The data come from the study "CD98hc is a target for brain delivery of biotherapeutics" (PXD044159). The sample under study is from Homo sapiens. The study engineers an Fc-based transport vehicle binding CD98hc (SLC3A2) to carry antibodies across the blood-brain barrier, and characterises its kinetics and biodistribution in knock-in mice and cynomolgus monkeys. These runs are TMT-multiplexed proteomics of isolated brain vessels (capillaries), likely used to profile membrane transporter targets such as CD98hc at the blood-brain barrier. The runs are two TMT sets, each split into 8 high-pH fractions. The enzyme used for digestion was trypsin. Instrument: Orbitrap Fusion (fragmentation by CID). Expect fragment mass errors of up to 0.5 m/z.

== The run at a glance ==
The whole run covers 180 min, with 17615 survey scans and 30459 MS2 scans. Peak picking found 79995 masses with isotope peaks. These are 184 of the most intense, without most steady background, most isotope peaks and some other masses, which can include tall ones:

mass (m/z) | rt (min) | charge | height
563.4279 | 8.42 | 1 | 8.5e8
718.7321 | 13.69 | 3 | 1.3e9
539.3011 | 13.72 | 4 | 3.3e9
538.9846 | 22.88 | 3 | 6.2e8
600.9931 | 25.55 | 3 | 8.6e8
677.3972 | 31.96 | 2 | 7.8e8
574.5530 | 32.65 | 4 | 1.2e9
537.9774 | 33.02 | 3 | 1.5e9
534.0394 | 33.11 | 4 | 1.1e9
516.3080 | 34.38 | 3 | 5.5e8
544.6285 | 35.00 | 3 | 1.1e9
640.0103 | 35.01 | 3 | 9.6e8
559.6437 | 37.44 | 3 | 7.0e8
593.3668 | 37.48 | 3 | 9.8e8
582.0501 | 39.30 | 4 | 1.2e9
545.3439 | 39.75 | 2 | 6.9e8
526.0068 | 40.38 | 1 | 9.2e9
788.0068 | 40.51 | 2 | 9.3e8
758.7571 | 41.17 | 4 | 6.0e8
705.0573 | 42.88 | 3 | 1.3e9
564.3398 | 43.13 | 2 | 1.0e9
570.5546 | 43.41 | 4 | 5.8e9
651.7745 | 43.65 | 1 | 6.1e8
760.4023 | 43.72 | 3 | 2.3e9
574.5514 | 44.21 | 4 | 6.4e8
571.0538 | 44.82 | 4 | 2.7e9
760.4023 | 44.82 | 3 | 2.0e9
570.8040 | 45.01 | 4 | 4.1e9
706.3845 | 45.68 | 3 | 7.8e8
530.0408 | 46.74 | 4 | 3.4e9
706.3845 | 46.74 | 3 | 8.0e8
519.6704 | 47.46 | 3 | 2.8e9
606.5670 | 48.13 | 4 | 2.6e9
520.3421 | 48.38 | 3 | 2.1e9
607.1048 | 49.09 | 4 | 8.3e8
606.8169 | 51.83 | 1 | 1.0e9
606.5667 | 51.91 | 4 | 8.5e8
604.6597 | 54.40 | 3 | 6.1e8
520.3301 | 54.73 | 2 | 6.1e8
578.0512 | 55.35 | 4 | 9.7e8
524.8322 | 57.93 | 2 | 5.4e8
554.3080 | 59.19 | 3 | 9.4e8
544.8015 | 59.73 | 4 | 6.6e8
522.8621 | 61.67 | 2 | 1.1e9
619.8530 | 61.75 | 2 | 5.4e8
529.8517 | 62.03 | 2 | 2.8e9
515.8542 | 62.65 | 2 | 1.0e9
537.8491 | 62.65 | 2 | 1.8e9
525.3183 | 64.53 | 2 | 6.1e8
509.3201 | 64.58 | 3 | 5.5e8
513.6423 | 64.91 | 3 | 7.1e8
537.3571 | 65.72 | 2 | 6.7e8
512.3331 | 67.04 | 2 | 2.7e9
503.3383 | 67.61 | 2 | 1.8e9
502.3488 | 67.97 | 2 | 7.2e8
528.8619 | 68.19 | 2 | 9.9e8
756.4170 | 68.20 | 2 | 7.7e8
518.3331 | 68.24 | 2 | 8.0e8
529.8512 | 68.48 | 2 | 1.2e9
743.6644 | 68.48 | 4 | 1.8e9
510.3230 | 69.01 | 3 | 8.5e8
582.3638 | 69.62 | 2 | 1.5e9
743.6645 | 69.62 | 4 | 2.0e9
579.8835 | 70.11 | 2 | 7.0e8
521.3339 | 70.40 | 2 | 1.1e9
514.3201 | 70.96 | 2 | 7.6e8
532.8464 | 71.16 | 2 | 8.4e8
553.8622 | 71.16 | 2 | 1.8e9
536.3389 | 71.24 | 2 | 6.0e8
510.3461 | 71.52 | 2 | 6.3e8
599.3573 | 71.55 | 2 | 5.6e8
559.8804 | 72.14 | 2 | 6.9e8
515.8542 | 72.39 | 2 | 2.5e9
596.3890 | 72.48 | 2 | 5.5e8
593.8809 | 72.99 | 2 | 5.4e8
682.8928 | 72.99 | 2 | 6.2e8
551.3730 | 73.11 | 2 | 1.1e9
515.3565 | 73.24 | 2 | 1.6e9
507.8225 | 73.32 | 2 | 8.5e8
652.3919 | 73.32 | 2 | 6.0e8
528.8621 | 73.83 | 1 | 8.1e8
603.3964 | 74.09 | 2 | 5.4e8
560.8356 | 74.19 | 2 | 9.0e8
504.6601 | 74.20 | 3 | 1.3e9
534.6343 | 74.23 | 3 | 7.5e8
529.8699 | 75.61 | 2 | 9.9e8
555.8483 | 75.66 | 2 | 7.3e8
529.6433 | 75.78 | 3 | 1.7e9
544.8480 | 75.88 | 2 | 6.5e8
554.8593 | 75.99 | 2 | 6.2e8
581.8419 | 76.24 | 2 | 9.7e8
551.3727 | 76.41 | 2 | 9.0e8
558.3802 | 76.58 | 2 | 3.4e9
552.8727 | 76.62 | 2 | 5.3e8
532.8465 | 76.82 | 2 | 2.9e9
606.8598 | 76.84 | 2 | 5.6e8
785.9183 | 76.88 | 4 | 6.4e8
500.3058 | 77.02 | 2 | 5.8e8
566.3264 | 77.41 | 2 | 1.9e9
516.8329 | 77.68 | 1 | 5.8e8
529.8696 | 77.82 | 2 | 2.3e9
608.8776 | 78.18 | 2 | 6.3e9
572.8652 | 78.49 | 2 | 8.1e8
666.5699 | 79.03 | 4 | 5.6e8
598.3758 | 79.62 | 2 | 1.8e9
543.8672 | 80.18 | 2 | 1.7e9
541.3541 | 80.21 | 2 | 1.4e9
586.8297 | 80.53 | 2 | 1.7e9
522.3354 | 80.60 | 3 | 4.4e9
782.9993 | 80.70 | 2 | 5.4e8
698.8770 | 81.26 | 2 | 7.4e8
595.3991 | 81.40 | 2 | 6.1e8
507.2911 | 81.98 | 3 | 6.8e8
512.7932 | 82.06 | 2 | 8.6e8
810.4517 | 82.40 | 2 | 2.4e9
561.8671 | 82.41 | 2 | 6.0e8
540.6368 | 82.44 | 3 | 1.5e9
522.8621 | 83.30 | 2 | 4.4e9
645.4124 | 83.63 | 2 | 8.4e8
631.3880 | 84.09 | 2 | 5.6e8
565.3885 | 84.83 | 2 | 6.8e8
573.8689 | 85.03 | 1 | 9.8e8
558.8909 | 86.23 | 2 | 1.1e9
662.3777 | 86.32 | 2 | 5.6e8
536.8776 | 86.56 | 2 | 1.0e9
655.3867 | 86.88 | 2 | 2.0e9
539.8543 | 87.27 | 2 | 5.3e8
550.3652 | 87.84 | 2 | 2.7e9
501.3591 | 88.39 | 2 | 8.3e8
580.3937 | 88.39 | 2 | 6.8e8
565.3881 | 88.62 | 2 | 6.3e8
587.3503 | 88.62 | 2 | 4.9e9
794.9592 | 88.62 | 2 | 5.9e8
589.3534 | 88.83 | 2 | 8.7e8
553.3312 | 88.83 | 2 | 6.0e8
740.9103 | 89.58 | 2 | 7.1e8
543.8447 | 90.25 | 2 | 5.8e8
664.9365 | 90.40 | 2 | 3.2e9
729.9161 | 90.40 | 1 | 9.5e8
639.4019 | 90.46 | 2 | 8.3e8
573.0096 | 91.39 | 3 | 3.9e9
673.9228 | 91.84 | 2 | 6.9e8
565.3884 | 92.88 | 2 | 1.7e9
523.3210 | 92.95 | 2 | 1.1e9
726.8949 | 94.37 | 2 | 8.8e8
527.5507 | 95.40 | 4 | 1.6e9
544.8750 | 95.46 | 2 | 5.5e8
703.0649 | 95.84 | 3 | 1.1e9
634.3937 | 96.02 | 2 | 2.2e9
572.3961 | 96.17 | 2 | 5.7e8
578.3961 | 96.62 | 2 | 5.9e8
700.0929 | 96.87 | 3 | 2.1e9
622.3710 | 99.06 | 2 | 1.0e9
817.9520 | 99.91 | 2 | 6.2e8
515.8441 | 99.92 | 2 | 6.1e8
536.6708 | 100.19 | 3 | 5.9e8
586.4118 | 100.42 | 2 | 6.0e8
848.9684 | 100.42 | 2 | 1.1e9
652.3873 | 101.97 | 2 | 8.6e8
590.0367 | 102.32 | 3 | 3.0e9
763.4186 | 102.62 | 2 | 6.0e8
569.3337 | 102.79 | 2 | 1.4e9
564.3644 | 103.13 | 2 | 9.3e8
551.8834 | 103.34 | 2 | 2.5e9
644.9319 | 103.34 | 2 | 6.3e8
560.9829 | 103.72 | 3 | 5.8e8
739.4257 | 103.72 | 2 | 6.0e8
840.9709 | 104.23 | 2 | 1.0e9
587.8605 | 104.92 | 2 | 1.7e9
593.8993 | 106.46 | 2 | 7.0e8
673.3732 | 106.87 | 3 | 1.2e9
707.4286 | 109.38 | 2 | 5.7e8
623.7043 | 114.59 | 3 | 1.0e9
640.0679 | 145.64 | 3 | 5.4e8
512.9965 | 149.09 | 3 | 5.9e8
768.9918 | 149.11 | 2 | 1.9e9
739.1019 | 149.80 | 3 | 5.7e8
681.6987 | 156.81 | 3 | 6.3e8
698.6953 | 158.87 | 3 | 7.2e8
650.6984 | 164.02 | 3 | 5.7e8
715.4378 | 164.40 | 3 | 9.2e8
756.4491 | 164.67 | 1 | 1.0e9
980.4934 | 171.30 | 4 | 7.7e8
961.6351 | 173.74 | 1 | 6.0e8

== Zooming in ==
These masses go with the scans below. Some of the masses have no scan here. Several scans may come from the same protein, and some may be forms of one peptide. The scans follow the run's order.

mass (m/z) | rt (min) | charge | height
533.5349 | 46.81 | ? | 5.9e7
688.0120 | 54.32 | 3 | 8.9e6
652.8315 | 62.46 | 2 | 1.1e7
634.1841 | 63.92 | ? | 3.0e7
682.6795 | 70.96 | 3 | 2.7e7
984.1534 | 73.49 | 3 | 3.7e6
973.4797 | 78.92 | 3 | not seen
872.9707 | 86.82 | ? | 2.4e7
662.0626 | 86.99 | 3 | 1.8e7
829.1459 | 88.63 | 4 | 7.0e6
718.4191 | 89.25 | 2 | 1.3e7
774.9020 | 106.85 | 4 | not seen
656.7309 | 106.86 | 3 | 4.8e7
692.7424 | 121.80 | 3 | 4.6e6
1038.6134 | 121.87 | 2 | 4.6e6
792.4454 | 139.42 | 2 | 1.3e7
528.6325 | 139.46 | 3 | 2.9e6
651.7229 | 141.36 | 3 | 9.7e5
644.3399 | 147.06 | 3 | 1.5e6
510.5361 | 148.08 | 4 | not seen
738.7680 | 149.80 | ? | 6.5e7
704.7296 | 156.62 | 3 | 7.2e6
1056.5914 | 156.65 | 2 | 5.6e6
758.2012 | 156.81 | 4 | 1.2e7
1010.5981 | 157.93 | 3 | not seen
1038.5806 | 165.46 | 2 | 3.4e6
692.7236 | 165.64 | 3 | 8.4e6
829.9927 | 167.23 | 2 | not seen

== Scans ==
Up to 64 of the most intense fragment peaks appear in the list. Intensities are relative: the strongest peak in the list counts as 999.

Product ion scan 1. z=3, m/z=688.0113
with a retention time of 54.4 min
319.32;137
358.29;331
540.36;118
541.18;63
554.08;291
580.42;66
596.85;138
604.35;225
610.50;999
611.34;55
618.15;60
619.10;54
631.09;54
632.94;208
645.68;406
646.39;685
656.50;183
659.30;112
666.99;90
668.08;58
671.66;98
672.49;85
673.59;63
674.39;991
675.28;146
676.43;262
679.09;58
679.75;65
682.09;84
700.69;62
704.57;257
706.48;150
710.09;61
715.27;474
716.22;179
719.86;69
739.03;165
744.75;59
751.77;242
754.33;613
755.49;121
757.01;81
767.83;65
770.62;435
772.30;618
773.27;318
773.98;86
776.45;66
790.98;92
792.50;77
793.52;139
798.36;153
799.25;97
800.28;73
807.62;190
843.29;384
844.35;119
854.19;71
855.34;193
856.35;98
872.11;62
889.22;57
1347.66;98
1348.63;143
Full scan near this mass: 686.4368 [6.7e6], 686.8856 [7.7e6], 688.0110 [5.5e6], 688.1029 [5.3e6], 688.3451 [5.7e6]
Peak assignments: 618.15 y6, 715.27 y7, 358.29 y7 2+, 772.30 y8, 843.29 y9, 604.35 y13 2+, 632.94 y14 2+, 706.48 y15 2+, 798.36 b6, 855.34 b7, 610.50 b11 2+, 645.68 b12 2+, 1347.66 b13, 674.39 b13 2+, 770.62 b15-H2O 2+, 554.08 b10 2+ or b4, 682.09 precursor-H2O 3+, 716.22 y7 isotope, 773.27 y8 isotope, 799.25 b6 isotope, 844.35 y9 isotope, 856.35 b7 isotope
ID: [TMT6plex]-GPP[Oxidation]GPM[Oxidation]GPPGLAGPP[Oxidation]GESGR, doubtful; else [TMT6plex]-GPP[Oxidation]GP[Oxidation]MGPPGLAGPP[Oxidation]GESGR, doubtful; else [TMT6plex]-GP[Oxidation]P[Oxidation]GPMGPPGLAGPP[Oxidation]GESGR, doubtful
The site of the modification is ambiguous.
Source protein: Collagen alpha-1(I) chain (COL1A1, P02452), if the peptide is right

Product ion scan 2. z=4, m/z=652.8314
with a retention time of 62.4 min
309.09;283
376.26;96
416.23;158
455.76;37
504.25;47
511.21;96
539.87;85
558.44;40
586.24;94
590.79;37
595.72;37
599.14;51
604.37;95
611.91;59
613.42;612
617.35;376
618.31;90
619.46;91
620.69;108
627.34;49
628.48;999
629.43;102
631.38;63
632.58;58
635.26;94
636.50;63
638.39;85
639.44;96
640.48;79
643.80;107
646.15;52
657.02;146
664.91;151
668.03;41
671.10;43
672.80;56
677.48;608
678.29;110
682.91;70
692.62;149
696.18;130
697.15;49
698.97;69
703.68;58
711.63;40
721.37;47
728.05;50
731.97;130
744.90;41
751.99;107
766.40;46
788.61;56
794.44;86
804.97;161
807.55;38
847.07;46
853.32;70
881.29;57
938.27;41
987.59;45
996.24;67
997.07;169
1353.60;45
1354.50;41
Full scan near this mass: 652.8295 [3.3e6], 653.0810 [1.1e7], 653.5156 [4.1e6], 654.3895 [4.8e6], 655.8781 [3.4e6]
Peak assignments: 376.26 y1, 504.25 y3, 617.35 y4, 309.09 y4 2+, 628.48 y11 2+, 657.02 y12 2+, 692.62 y13 2+, 794.44 y15 2+, 416.23 b2, 586.24 b4, 853.32 b7, 539.87 b10 2+, 613.42 b11 2+, 1353.60 b13, 677.48 b13 2+, 987.59 b20-H2O 2+, 511.21 b3-H2O or b9 2+, 618.31 y4 isotope, 1354.50 b13 isotope
ID: [TMT6plex]-GEP[Oxidation]GPP[Oxidation]GPAGFAGPP[Oxidation]GADGQP[Oxidation]GAK[TMT6plex], doubtful
Source protein: Collagen alpha-1(I) chain (COL1A1, P02452), if the peptide is right

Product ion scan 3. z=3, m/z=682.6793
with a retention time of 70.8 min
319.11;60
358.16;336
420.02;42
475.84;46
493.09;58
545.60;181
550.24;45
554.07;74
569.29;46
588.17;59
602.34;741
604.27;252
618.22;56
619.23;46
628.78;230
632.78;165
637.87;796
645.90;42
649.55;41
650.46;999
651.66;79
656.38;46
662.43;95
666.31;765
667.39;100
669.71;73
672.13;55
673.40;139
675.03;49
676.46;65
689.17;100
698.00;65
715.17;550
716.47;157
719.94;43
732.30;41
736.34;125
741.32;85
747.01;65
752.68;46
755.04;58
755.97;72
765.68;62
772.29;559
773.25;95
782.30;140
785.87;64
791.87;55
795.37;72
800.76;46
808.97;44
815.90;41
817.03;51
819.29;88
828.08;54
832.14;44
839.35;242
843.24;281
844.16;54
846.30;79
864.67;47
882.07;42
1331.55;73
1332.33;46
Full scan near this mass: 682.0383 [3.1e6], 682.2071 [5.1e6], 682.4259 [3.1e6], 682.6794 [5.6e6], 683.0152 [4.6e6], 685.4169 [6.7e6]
Peak assignments: 319.11 y3, 618.22 y6, 715.17 y7, 358.16 y7 2+, 772.29 y8, 843.24 y9, 604.27 y13 2+, 632.78 y14 2+, 747.01 y16 2+, 782.30 b6, 839.35 b7, 545.60 b10 2+, 602.34 b11 2+, 637.87 b12 2+, 1331.55 b13, 666.31 b13 2+, 689.17 y15-H2O 2+, 628.78 b12-H2O 2+, 773.25 y8 isotope, 844.16 y9 isotope
ID: [TMT6plex]-GPP[Oxidation]GPMGPPGLAGPP[Oxidation]GESGR, leaning
Source protein: Collagen alpha-1(I) chain (COL1A1, P02452), if the peptide is right

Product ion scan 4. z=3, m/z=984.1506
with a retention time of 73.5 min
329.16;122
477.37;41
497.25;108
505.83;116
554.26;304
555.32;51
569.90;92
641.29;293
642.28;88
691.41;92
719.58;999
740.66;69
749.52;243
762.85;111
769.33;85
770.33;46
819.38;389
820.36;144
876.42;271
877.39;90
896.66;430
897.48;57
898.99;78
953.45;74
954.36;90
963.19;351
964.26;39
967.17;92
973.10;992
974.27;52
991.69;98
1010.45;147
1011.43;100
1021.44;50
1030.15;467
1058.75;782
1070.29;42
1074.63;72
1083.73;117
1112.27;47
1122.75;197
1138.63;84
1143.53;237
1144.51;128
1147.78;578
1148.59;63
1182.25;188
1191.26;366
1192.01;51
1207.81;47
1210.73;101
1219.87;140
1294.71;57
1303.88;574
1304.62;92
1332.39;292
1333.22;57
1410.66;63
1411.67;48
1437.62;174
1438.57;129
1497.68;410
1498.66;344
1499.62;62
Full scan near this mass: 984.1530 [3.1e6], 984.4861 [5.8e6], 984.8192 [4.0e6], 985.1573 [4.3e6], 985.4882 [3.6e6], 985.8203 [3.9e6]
Peak assignments: none made
ID: unidentified

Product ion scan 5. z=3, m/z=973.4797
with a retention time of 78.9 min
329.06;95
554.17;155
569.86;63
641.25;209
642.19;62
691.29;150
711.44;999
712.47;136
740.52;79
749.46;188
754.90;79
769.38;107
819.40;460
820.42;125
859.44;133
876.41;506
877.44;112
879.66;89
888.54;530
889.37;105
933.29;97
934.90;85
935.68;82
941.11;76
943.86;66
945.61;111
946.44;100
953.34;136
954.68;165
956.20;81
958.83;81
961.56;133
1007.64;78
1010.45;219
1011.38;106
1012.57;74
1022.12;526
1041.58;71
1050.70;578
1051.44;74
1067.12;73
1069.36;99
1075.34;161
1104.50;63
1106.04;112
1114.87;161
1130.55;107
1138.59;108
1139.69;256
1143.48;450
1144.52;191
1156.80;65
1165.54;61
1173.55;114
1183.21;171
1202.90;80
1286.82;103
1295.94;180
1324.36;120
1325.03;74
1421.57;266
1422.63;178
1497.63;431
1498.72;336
Peak assignments: 329.06 y3, 554.17 y6, 641.25 y7, 769.38 y9, 953.34 y11, 1010.45 y12, 1138.59 y13, 569.86 y13 2+, 1421.57 y16, 711.44 y16 2+, 754.90 y17 2+, 888.54 y20 2+, 1022.12 y23 2+, 1050.70 y24 2+, 1114.87 y25 2+, 691.29 b5, 819.40 b6, 876.41 b7, 1143.48 b10, 1497.63 b14, 749.46 b14 2+, 1075.34 b21 2+, 1104.50 b22 2+, 1139.69 b23 2+, 1183.21 b24 2+, 1295.94 b27 2+, 1041.58 y24-H2O 2+, 859.44 b7-NH3, 1069.36 b9-NH3, 1130.55 b23-H2O 2+, 1324.36 b28 2+ or y15, 642.19 y7 isotope, 820.42 b6 isotope, 877.44 b7 isotope, 1011.38 y12 isotope, 1144.52 b10 isotope, 1422.63 y16 isotope, 1498.72 b14 isotope
ID: [TMT6plex]-GFSGLQGPP[Oxidation]GPP[Oxidation]GSPGEQGPSGASGPAGPR, leaning
Source protein: Collagen alpha-1(I) chain (COL1A1, P02452), if the peptide is right

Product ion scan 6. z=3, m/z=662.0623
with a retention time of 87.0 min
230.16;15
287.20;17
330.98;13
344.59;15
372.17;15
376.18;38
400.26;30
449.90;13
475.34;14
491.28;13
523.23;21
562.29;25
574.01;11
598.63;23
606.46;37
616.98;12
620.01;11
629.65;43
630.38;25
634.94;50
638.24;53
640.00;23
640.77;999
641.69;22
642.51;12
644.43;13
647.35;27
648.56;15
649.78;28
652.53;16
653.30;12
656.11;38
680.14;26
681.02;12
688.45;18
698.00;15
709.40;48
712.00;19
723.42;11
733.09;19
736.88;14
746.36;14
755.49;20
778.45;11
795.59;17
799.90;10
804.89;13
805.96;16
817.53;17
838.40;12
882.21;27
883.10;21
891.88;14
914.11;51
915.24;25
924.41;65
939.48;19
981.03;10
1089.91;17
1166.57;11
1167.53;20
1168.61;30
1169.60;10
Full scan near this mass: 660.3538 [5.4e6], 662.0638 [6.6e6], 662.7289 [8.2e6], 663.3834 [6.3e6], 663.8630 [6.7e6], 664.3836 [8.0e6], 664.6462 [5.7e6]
Peak assignments: 376.18 y1, 562.29 y3, 709.40 y4, 523.23 b5 2+, 638.24 b7 2+, 640.77 y9-NH3 2+, 656.11 precursor-H2O 3+
ID: [TMT6plex]-TK[TMT6plex]PLM[Oxidation]TEFSVK[TMT6plex], confident
Source protein: Inter-alpha-trypsin inhibitor heavy chain H5 (ITIH5, Q86UX2)

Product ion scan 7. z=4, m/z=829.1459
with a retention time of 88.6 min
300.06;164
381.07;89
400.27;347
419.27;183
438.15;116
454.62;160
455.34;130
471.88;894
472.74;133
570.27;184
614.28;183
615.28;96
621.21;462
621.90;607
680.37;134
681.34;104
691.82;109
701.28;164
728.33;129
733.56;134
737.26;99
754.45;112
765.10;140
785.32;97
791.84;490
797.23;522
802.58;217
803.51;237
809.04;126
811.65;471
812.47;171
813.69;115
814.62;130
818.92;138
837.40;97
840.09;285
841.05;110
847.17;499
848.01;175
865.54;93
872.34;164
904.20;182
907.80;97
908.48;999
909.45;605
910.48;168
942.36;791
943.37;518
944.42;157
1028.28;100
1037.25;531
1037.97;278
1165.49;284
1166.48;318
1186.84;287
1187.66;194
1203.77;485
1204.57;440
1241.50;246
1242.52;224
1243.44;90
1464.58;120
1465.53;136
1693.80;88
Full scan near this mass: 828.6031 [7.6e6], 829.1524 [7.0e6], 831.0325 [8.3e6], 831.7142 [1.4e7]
Peak assignments: 614.28 y6, 701.28 y7, 942.36 y10, 471.88 y10 2+, 1241.50 y13, 621.21 y13 2+, 811.65 y17 2+, 840.09 y18 2+, 904.20 y19 2+, 1203.77 y25 2+, 400.27 b2, 570.27 b4, 837.40 b7, 908.48 b8, 847.17 b16 2+, 1037.25 b20 2+, 1186.84 b23 2+, 802.58 y17-H2O 2+, 615.28 y6 isotope, 909.45 b8 isotope, 943.37 y10 isotope, 1242.52 y13 isotope
ID: [TMT6plex]-GLP[Oxidation]GPP[Oxidation]GAP[Oxidation]GPQGFQGPPGEP[Oxidation]GEP[Oxidation]GASGPMGPR, doubtful
Source protein: Collagen alpha-1(I) chain (COL1A1, P02452), if the peptide is right

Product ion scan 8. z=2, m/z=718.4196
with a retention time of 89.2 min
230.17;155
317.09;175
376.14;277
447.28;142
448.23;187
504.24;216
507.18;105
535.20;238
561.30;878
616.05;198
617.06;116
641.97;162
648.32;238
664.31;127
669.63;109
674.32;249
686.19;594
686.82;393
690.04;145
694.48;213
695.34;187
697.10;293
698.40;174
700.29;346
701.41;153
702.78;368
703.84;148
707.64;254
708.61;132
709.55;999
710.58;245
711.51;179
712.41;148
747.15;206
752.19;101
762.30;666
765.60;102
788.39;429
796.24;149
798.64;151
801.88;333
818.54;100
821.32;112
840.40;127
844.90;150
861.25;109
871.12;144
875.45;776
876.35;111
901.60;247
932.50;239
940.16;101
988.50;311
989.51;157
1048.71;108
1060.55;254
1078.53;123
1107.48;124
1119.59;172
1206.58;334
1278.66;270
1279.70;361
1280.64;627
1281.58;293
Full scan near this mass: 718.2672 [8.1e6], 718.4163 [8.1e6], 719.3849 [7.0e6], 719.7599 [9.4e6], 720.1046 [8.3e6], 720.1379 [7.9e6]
Peak assignments: 376.14 y1, 447.28 y2, 504.24 y3, 561.30 y4, 674.32 y5, 788.39 y6, 901.60 y7, 988.50 y8, 1119.59 y9, 317.09 b1, 448.23 b2, 535.20 b3, 648.32 b4, 762.30 b5, 875.45 b6, 932.50 b7, 1060.55 b9, 507.18 a3, 709.55 precursor-H2O 2+, 876.35 b6 isotope
ID: [TMT6plex]-SMSLNIGGAK[TMT6plex], confident
Source protein: Phosphatidylinositol 4-kinase alpha (PI4KA, P42356) (or a close relative)

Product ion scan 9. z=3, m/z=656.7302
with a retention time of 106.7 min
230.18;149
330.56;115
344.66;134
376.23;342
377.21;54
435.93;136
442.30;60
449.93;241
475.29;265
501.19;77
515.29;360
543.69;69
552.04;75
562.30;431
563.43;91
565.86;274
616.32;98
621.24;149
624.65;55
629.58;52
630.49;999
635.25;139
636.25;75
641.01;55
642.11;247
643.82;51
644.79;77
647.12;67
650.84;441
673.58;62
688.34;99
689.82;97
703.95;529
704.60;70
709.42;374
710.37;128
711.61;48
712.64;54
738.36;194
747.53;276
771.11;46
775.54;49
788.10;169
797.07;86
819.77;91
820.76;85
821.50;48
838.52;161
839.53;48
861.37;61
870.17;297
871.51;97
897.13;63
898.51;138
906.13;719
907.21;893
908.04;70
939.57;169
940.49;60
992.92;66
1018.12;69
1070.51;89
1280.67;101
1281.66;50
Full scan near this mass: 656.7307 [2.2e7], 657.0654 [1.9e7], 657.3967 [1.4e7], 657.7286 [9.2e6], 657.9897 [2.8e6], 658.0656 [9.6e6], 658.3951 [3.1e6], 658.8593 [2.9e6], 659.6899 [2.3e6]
Relative to scan 6, the neutral mass is about 16.00 Da lighter. The peaks in common include that scan's y1, y3 and y4. Moved by the same mass, divided by the ion's charge: scan 6's b5 2+ to 515.29, b7 2+ to 630.49.
Peak assignments: 376.23 y1, 475.29 y2, 562.30 y3, 709.42 y4, 838.52 y5, 939.57 y6, 1070.51 y7, 1280.67 y9, 641.01 y9 2+, 819.77 y10 2+, 688.34 b2, 344.66 b2 2+, 898.51 b4, 449.93 b4 2+, 515.29 b5 2+, 565.86 b6 2+, 630.49 b7 2+, 703.95 b8 2+, 747.53 b9 2+, 797.07 b10 2+, 821.50 y5-NH3, 621.24 b7-H2O 2+, 738.36 b9-H2O 2+, 788.10 b10-H2O 2+, 650.84 precursor-H2O 3+, 377.21 y1 isotope, 563.43 y3 isotope, 710.37 y4 isotope, 839.53 y5 isotope, 940.49 y6 isotope, 1281.66 y9 isotope
ID: [TMT6plex]-TK[TMT6plex]PLMTEFSVK[TMT6plex], confident
Source protein: Inter-alpha-trypsin inhibitor heavy chain H5 (ITIH5, Q86UX2)

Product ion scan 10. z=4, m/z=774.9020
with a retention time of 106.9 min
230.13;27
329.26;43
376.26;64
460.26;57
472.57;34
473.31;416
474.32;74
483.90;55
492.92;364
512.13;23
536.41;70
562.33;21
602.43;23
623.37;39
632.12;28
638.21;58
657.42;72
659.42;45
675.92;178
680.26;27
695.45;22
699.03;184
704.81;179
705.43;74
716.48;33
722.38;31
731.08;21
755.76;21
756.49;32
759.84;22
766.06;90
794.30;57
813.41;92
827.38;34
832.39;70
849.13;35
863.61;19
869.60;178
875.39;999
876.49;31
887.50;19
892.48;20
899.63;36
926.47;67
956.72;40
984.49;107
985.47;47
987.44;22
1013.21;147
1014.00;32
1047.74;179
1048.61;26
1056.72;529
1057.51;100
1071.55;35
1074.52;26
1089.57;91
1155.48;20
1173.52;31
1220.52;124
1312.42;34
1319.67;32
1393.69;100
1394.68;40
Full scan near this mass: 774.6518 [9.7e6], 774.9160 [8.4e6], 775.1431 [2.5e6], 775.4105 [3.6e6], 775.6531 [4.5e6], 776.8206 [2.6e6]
Peak assignments: 376.26 y1, 473.31 y2, 602.43 y3, 659.42 y4, 716.48 y5, 887.50 y7, 984.49 y8, 492.92 y8 2+, 1071.55 y9, 536.41 y9 2+, 849.13 b13 2+, 899.63 b14 2+, 956.72 b15 2+, 1013.21 b16 2+, 675.92 b16 3+, 1056.72 b17 2+, 704.81 b17 3+, 813.41 b21 3+, 1312.42 b23 2+, 875.39 b23 3+, 1047.74 b17-H2O 2+, 985.47 y8 isotope
ID: [TMT6plex]-FNGGGHINHSIFWTNLSPNGGGEPK[TMT6plex] via the M+1 peak, leaning
Source protein: Superoxide dismutase [Mn], mitochondrial (SOD2, P04179), if the peptide is right

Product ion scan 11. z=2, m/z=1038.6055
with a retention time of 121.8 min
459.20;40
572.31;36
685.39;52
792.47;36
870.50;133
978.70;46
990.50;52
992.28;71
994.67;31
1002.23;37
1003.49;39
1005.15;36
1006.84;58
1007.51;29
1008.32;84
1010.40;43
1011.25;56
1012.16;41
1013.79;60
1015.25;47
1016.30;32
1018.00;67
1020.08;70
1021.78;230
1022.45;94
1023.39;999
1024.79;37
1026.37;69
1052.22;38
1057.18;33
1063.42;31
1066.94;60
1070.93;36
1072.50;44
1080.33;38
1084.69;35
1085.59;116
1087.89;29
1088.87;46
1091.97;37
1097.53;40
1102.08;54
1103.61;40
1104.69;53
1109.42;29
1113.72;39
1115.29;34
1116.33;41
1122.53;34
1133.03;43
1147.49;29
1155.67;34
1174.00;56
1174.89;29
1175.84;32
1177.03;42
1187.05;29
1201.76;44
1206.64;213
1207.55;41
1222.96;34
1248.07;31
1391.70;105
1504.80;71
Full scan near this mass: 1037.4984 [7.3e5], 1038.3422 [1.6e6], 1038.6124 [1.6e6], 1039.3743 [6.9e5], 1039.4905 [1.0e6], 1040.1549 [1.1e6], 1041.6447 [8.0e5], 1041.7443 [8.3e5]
Peak assignments: 792.47 y5, 978.70 y7, 1206.64 y9, 1391.70 y11, 1504.80 y12, 459.20 b2, 572.31 b3, 685.39 b4, 870.50 b6, 1207.55 y9 isotope
ID: [TMT6plex]-QTIIGQPMSVTITTK[TMT6plex], fairly confident
Source protein: Tripartite motif-containing protein 2 (TRIM2, Q9C040)

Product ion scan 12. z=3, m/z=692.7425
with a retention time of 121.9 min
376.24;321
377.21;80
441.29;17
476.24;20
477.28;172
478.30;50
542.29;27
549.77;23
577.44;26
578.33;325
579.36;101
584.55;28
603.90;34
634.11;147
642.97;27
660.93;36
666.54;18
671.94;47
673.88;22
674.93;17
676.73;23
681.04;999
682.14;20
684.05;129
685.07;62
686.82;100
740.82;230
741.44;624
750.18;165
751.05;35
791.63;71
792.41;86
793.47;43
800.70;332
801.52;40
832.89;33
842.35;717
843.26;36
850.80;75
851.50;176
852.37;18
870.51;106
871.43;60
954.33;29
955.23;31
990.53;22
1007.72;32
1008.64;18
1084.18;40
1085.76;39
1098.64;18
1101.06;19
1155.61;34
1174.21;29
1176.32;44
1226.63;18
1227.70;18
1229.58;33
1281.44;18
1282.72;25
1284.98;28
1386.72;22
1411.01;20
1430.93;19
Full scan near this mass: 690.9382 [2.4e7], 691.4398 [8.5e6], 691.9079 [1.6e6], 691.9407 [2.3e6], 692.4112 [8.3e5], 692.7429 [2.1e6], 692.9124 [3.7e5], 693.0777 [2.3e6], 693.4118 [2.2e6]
Peak assignments: 376.24 y1, 477.28 y2, 578.33 y3, 792.41 y5, 603.90 y9 2+, 870.51 b6, 1098.64 b8, 549.77 b8 2+, 642.97 b10 2+, 750.18 b12 2+, 800.70 b13 2+, 634.11 b10-H2O 2+, 740.82 b12-H2O 2+, 686.82 precursor-H2O 3+, 377.21 y1 isotope, 478.30 y2 isotope, 579.36 y3 isotope, 793.47 y5 isotope, 871.43 b6 isotope
ID: [TMT6plex]-QTIIGQPMSVTITTK[TMT6plex], confident
Source protein: Tripartite motif-containing protein 2 (TRIM2, Q9C040)

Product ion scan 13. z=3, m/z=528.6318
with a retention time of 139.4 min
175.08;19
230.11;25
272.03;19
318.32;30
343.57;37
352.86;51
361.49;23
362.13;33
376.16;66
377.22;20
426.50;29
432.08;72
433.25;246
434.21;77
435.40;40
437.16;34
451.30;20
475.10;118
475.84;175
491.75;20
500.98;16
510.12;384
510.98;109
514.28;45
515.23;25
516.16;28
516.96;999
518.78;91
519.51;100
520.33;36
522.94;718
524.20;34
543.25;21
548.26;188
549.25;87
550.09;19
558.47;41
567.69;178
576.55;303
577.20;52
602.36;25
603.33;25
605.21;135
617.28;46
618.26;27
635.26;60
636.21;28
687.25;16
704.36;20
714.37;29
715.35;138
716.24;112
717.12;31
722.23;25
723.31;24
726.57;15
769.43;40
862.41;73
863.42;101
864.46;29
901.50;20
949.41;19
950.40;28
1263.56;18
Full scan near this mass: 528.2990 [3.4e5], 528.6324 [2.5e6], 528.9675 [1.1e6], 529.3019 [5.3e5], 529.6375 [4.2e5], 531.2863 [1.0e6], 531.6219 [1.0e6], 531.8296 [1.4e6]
Peak assignments: 376.16 y1, 433.25 y2, 548.26 y3, 635.26 y4, 722.23 y5, 362.13 y5 2+, 602.36 b3, 715.35 b4, 862.41 b5, 949.41 b6, 475.10 b6 2+, 518.78 b7 2+, 576.55 b8 2+, 605.21 b9 2+, 617.28 y4-H2O, 510.12 b7-H2O 2+, 567.69 b8-H2O 2+ or b8-NH3 2+, 522.94 precursor-H2O 3+, 377.22 y1 isotope, 434.21 y2 isotope, 549.25 y3 isotope, 636.21 y4 isotope
ID: [TMT6plex]-WVSIFSSDGK[TMT6plex], confident
Source protein: Tripartite motif-containing protein 2 (TRIM2, Q9C040)

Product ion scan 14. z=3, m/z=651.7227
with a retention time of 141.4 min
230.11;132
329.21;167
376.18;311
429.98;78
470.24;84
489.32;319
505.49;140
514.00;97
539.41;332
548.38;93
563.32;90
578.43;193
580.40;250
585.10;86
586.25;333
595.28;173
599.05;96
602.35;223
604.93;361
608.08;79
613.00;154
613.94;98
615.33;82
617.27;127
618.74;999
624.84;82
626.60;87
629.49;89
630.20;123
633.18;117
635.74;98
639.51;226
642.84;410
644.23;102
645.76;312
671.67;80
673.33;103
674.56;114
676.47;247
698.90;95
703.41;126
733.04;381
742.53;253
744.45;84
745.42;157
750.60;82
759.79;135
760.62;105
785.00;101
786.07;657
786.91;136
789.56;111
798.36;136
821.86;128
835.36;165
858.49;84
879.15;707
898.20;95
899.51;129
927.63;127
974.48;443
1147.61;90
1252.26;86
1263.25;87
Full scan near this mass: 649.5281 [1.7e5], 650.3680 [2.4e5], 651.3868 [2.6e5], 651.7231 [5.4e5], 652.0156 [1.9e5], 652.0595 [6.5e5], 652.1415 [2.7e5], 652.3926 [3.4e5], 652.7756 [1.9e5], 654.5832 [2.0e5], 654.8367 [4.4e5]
Peak assignments: 376.18 y1, 489.32 y2, 602.35 y3, 514.00 y7 2+, 563.32 y8 2+, 698.90 y11 2+, 742.53 y12 2+, 786.07 y13 2+, 879.15 y15 2+, 586.25 y15 3+, 618.74 y16 3+, 470.24 b5, 644.23 b7, 608.08 b13 2+, 676.47 b14 2+, 733.04 b15 2+, 789.56 b16 2+, 835.36 y14 2+ or y5-NH3, 927.63 y16 2+ or b10, 645.76 precursor-H2O 3+
ID: VPSVSSSALVSSLHLLK[TMT6plex], confident
Source protein: Coatomer subunit gamma-1 (COPG1, Q9Y678)

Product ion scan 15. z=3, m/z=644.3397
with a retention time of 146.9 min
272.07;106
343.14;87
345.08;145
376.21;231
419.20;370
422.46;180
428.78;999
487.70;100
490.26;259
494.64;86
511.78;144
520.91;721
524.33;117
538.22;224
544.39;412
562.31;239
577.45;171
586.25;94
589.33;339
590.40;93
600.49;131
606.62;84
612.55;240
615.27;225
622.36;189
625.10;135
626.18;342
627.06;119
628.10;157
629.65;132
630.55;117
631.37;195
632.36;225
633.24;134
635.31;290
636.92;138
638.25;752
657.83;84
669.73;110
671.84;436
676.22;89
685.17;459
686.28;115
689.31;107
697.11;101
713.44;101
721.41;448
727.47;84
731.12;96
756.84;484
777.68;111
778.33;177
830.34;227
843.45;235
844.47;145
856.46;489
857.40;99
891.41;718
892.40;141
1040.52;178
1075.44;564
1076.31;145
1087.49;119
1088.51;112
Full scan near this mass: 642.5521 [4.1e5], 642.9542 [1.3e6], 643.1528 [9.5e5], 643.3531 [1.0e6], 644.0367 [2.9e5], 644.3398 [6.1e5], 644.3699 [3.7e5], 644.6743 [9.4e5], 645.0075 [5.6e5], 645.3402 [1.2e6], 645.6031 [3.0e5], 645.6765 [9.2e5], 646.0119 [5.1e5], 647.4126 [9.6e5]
Peak assignments: 272.07 y2, 419.20 y3, 490.26 y4, 589.33 y5, 856.46 y8, 428.78 y8 2+, 1040.52 y10, 520.91 y10 2+, 343.14 b1, 689.31 b3, 891.41 b5, 1075.44 b7, 538.22 b7 2+, 615.27 b9 2+, 671.84 b10 2+, 721.41 b11 2+, 756.84 b12 2+, 830.34 b13 2+, 638.25 precursor-H2O 3+, 590.40 y5 isotope, 857.40 y8 isotope, 892.40 b5 isotope, 1076.31 b7 isotope
ID: [TMT6plex]-IWC[Carbamidomethyl]SDPSPGIVAFPR, confident
Source protein: BDNF/NT-3 growth factors receptor (NTRK2, Q16620)

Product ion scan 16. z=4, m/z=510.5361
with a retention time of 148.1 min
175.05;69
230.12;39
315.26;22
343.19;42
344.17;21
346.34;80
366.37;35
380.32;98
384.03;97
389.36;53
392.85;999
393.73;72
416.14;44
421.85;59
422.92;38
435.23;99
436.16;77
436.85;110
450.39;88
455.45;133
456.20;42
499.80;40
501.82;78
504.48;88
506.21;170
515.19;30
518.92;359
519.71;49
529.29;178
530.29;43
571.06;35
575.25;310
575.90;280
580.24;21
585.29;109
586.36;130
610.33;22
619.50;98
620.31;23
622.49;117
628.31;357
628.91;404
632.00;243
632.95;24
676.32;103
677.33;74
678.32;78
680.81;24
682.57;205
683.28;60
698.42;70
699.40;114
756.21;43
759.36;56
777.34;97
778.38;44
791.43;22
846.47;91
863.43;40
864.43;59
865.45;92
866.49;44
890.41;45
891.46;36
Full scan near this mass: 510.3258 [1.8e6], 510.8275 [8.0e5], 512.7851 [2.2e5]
Peak assignments: 175.05 y1, 515.19 y4, 392.85 y6 2+, 450.39 y7 2+, 518.92 y8 2+, 346.34 y8 3+, 575.25 y9 2+, 384.03 y9 3+, 632.00 y10 2+, 682.57 y11 2+, 455.45 y11 3+, 504.48 y12 3+, 416.14 b2, 529.29 b3, 676.32 b4, 777.34 b5, 890.41 b6, 628.31 b9 2+, 622.49 b14 3+, 759.36 b5-H2O, 619.50 b9-H2O 2+, 506.21 precursor-H2O 4+, 530.29 b3 isotope, 778.38 b5 isotope
ID: [TMT6plex]-DALFTILHDLRPQDR, confident
Source protein: Inter-alpha-trypsin inhibitor heavy chain H5 (ITIH5, Q86UX2)

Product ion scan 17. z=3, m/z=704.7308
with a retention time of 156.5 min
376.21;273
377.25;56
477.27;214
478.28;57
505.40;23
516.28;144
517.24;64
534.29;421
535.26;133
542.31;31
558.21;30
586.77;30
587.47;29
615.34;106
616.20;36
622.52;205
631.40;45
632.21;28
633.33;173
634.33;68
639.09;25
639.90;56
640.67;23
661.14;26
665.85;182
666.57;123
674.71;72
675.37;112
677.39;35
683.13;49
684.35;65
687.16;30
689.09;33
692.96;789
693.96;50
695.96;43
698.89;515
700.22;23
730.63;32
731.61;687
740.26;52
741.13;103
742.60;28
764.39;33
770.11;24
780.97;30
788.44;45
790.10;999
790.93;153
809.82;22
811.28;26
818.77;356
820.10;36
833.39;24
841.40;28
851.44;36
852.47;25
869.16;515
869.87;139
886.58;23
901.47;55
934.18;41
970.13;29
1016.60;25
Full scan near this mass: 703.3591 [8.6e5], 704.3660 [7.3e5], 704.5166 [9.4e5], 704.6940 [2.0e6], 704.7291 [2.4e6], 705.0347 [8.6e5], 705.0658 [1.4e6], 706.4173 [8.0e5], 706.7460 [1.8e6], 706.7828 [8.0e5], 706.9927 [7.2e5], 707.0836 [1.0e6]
Peak assignments: 376.21 y1, 477.27 y2, 534.29 y3, 633.33 y4, 764.39 y5, 851.44 y6, 505.40 y8 2+, 542.31 b3, 788.44 b5, 901.47 b6, 1016.60 b7, 675.37 b11 2+, 790.10 b13 2+, 818.77 b14 2+, 869.16 b15 2+, 516.28 y3-H2O, 615.34 y4-H2O, 622.52 b10-H2O 2+, 665.85 b11-H2O 2+, 731.61 b12-H2O 2+, 698.89 precursor-H2O 3+, 377.25 y1 isotope, 478.28 y2 isotope, 535.26 y3 isotope, 616.20 y4-H2O isotope, 634.33 y4 isotope, 852.47 y6 isotope
ID: [TMT6plex]-NVVFVLDSSASMVGTK[TMT6plex], confident
Source protein: Inter-alpha-trypsin inhibitor heavy chain H5 (ITIH5, Q86UX2)

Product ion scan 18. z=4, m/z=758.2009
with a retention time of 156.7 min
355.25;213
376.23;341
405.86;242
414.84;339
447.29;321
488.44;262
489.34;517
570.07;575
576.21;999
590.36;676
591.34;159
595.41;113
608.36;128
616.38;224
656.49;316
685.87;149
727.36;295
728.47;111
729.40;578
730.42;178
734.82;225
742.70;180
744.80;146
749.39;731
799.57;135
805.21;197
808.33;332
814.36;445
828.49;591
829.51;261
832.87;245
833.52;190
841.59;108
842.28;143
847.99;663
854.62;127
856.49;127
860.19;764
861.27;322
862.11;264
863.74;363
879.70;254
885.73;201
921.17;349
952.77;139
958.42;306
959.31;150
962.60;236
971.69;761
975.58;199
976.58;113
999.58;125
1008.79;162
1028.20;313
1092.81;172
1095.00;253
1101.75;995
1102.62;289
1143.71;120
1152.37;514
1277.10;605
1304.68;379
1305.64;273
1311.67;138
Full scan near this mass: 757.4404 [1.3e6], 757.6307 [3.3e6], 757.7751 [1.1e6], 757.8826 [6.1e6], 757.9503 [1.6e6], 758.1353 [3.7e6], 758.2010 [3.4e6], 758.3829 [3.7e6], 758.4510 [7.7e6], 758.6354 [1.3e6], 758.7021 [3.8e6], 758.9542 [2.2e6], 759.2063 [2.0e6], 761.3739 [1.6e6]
Peak assignments: 376.23 y1, 489.34 y2, 590.36 y3, 727.36 y4, 1311.67 y10, 656.49 y10 2+, 863.74 y12 2+, 576.21 y12 3+, 921.17 y13 2+, 971.69 y14 2+, 1028.20 y15 2+, 685.87 y15 3+, 616.38 b4, 729.40 b5, 975.58 b7, 488.44 b7 2+, 1304.68 b10, 860.19 b12 2+, 1008.79 b15 2+, 1152.37 b18 2+, 814.36 b19 3+, 847.99 b20 3+, 885.73 b21 3+, 854.62 y12-H2O 2+, 962.60 y14-H2O 2+, 999.58 b15-H2O 2+, 414.84 y5 2+ or b6 2+, 828.49 y5 or b6, 1092.81 b17-H2O 2+ or y16-H2O 2+, 1101.75 y16 2+ or b17 2+, 591.34 y3 isotope, 728.47 y4 isotope, 730.42 b5 isotope, 976.58 b7 isotope, 1305.64 b10 isotope
ID: [TMT6plex]-SVSLIVFLTDGK[TMT6plex]PTVGETHTLK[TMT6plex], confident
Source protein: Inter-alpha-trypsin inhibitor heavy chain H5 (ITIH5, Q86UX2)

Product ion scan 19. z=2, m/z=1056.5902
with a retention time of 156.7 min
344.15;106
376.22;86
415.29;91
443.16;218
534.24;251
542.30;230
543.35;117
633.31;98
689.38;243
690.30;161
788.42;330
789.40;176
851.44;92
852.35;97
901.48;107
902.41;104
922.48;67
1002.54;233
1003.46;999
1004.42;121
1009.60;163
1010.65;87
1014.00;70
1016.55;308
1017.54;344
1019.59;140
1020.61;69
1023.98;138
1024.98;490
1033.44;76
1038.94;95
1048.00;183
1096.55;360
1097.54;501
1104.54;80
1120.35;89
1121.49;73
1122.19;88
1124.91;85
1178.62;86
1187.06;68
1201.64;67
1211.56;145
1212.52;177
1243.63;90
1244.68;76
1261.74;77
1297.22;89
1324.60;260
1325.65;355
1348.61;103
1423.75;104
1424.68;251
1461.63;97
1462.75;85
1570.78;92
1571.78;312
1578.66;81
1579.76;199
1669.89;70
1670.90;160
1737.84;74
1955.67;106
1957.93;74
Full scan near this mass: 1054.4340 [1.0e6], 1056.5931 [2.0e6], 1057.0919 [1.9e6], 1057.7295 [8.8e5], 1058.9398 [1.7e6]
Same neutral mass as scan 17, at another charge and at about the same time. Recurring here: scan 17's b3, b5, b6, b7, y1, y3, y4 and y6.
Peak assignments: 376.22 y1, 534.24 y3, 633.31 y4, 851.44 y6, 922.48 y7, 1009.60 y8, 1096.55 y9, 1211.56 y10, 1324.60 y11, 1423.75 y12, 1570.78 y13, 1669.89 y14, 344.15 b1, 443.16 b2, 542.30 b3, 689.38 b4, 788.42 b5, 901.48 b6, 1016.55 b7, 1261.74 b10, 1348.61 b11, 1578.66 b13, 1243.63 b10-H2O, 1461.63 b12-H2O, 415.29 a2, 789.40 b5 isotope, 1010.65 y8 isotope
ID: [TMT6plex]-NVVFVLDSSASMVGTK[TMT6plex], confident
Source protein: Inter-alpha-trypsin inhibitor heavy chain H5 (ITIH5, Q86UX2)

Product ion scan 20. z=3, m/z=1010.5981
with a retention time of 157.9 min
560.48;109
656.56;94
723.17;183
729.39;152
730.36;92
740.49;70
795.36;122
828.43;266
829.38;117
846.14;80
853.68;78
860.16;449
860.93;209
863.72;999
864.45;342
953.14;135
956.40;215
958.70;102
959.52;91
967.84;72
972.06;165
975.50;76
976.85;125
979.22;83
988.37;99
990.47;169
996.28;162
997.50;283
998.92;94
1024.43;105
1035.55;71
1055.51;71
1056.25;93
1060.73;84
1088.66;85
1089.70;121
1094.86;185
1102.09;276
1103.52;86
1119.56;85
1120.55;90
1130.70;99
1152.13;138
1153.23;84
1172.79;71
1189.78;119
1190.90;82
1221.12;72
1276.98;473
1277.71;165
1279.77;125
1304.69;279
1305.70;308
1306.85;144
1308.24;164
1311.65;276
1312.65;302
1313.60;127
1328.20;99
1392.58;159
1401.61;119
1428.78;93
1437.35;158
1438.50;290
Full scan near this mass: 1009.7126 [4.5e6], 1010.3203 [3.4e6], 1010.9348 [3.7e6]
The same neutral mass as scan 18, at another charge. Recurring here: scan 18's b5, b7, b10, b12 2+, b18 2+, y10 and y12 2+.
Peak assignments: 1311.65 y10, 863.72 y12 2+, 729.39 b5, 975.50 b7, 1088.66 b8, 1189.78 b9, 1304.69 b10, 860.16 b12 2+, 1152.13 b18 2+, 1221.12 b19 2+, 1328.20 b21 2+, 997.50 y7-NH3, 828.43 y5 or b6, 1102.09 y16 2+ or b17 2+, 730.36 b5 isotope, 1190.90 b9 isotope
ID: [TMT6plex]-SVSLIVFLTDGK[TMT6plex]PTVGETHTLK[TMT6plex], confident
Source protein: Inter-alpha-trypsin inhibitor heavy chain H5 (ITIH5, Q86UX2)

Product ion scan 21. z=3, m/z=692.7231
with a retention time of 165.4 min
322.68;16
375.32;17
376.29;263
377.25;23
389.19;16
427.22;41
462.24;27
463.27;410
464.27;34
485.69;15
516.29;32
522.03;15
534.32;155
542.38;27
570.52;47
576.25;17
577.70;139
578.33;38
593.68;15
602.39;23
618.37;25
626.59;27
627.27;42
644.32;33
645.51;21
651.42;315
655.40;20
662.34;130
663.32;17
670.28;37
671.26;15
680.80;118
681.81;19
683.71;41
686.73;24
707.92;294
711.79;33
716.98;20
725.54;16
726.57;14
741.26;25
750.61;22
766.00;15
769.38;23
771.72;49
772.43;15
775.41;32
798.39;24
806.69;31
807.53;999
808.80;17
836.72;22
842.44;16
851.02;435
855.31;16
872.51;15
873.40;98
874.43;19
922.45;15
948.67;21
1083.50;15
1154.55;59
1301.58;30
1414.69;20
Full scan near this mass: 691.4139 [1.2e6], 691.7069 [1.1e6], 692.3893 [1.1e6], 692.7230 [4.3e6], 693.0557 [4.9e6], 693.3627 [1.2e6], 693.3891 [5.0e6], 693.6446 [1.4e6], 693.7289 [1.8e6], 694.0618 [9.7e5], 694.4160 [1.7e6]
Peak assignments: 376.29 y1, 463.27 y2, 534.32 y3, 662.34 y4, 775.41 y5, 602.39 y9 2+, 618.37 b3, 873.40 b6, 1083.50 b8, 542.38 b8 2+, 1154.55 b9, 577.70 b9 2+, 1301.58 b10, 651.42 b10 2+, 1414.69 b11, 707.92 b11 2+, 807.53 b13 2+, 851.02 b14 2+, 516.29 y3-H2O, 644.32 y4-H2O, 798.39 b13-H2O 2+, 686.73 precursor-H2O 3+, 377.25 y1 isotope, 464.27 y2 isotope, 663.32 y4 isotope, 874.43 b6 isotope
ID: [TMT6plex]-LC[Carbamidomethyl]DPSAPLAFLQASK[TMT6plex], confident
Source protein: Adhesion G protein-coupled receptor B1 (ADGRB1, O14514)

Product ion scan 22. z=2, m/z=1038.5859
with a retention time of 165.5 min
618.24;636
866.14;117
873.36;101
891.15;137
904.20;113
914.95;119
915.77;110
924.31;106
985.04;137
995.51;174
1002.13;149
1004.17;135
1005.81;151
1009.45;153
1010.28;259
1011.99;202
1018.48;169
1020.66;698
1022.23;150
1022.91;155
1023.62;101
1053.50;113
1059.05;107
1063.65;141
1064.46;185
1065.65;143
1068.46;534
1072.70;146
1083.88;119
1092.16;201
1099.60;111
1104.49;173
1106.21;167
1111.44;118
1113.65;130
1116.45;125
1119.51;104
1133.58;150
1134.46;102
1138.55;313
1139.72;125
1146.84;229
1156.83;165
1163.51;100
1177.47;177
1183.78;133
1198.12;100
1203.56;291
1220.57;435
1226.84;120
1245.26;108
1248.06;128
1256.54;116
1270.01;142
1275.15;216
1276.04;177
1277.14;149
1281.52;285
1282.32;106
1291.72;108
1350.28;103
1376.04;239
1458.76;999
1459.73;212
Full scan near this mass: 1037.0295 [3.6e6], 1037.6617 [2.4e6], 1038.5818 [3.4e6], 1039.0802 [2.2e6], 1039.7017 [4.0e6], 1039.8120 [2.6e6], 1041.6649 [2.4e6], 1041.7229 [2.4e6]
Peak assignments: 1203.56 y9, 1458.76 y12, 618.24 b3, 873.36 b6, 1459.73 y12 isotope
ID: [TMT6plex]-LC[Carbamidomethyl]DPSAPLAFLQASK[TMT6plex], tentative
Source protein: Adhesion G protein-coupled receptor B1 (ADGRB1, O14514), if the peptide is right

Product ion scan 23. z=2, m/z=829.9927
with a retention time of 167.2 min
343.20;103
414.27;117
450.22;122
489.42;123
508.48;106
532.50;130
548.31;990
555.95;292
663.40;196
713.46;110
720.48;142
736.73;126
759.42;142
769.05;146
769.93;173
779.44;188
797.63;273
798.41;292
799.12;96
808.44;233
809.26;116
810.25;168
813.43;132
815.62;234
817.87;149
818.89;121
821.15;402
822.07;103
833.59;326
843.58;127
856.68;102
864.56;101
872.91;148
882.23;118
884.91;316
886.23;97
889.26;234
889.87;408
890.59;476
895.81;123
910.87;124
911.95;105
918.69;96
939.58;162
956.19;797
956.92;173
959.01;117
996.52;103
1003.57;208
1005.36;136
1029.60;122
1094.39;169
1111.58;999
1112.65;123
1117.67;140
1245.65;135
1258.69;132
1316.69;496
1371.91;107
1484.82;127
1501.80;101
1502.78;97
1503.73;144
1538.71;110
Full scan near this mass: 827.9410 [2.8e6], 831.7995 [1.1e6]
Peak assignments: 548.31 y4, 663.40 y5, 720.48 y6, 833.59 y7, 1003.57 y9, 1117.67 y10, 1245.65 y11, 1316.69 y12, 343.20 b1, 414.27 b2, 713.46 b5, 939.58 b7, 996.52 b8, 1111.58 b9, 1258.69 b10, 1371.91 b11, 1484.82 b12, 808.44 b6-H2O, 821.15 precursor-H2O 2+, 809.26 b6-H2O isotope, 1112.65 b9 isotope
ID: [TMT6plex]-IAQNGILGDFIIR, confident
Source protein: Inter-alpha-trypsin inhibitor heavy chain H5 (ITIH5, Q86UX2)

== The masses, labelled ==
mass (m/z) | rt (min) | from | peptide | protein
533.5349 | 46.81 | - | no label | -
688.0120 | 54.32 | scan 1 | [TMT6plex]-GPP[Oxidation]GPM[Oxidation]GPPGLAGPP[Oxidation]GESGR (only a guess) | COL1A1, if the peptide is right
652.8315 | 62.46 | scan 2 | [TMT6plex]-GEP[Oxidation]GPP[Oxidation]GPAGFAGPP[Oxidation]GADGQP[Oxidation]GAK[TMT6plex] (only a guess) | COL1A1, if the peptide is right
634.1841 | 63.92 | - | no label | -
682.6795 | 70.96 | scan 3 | [TMT6plex]-GPP[Oxidation]GPMGPPGLAGPP[Oxidation]GESGR (uncertain) | COL1A1, if the peptide is right
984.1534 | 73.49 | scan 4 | no label | -
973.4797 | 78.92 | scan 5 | [TMT6plex]-GFSGLQGPP[Oxidation]GPP[Oxidation]GSPGEQGPSGASGPAGPR (uncertain) | COL1A1, if the peptide is right
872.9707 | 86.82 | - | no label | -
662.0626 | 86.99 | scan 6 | [TMT6plex]-TK[TMT6plex]PLM[Oxidation]TEFSVK[TMT6plex] | ITIH5
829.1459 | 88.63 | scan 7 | [TMT6plex]-GLP[Oxidation]GPP[Oxidation]GAP[Oxidation]GPQGFQGPPGEP[Oxidation]GEP[Oxidation]GASGPMGPR (only a guess) | COL1A1, if the peptide is right
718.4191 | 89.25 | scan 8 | [TMT6plex]-SMSLNIGGAK[TMT6plex] | PI4KA (or a close relative)
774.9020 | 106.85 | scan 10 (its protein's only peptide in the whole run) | [TMT6plex]-FNGGGHINHSIFWTNLSPNGGGEPK[TMT6plex] via the M+1 peak (uncertain) | SOD2, if the peptide is right (rests on one peptide)
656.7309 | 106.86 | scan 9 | [TMT6plex]-TK[TMT6plex]PLMTEFSVK[TMT6plex] | ITIH5
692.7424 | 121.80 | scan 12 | [TMT6plex]-QTIIGQPMSVTITTK[TMT6plex] | TRIM2
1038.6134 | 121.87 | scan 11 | [TMT6plex]-QTIIGQPMSVTITTK[TMT6plex] | TRIM2
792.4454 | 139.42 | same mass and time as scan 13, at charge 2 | [TMT6plex]-WVSIFSSDGK[TMT6plex] | TRIM2
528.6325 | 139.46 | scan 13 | [TMT6plex]-WVSIFSSDGK[TMT6plex] | TRIM2
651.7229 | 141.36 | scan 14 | VPSVSSSALVSSLHLLK[TMT6plex] | COPG1
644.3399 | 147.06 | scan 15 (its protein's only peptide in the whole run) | [TMT6plex]-IWC[Carbamidomethyl]SDPSPGIVAFPR | NTRK2 (rests on one peptide)
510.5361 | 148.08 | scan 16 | [TMT6plex]-DALFTILHDLRPQDR | ITIH5
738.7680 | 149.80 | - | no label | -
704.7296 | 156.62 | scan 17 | [TMT6plex]-NVVFVLDSSASMVGTK[TMT6plex] | ITIH5
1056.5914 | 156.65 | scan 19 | [TMT6plex]-NVVFVLDSSASMVGTK[TMT6plex] | ITIH5
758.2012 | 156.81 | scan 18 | [TMT6plex]-SVSLIVFLTDGK[TMT6plex]PTVGETHTLK[TMT6plex] | ITIH5
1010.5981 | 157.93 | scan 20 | [TMT6plex]-SVSLIVFLTDGK[TMT6plex]PTVGETHTLK[TMT6plex] | ITIH5
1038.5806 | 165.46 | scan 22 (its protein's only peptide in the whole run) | [TMT6plex]-LC[Carbamidomethyl]DPSAPLAFLQASK[TMT6plex] (only a guess) | ADGRB1, if the peptide is right (rests on one peptide)
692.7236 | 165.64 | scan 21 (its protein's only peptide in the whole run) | [TMT6plex]-LC[Carbamidomethyl]DPSAPLAFLQASK[TMT6plex] | ADGRB1 (rests on one peptide)
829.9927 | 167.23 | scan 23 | [TMT6plex]-IAQNGILGDFIIR | ITIH5

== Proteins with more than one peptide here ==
- Scans 6, 9, 16, 17, 18, 19, 20 and 23: 5 peptides of Inter-alpha-trypsin inhibitor heavy chain H5 (ITIH5, Q86UX2). These scans cover residues 47-57, 249-261, 295-310, 316-330 and 397-418 of its 942 residues.
- Scans 11, 12 and 13: 2 peptides of Tripartite motif-containing protein 2 (TRIM2, Q9C040). These scans cover residues 337-351 and 556-565 of its 744 residues.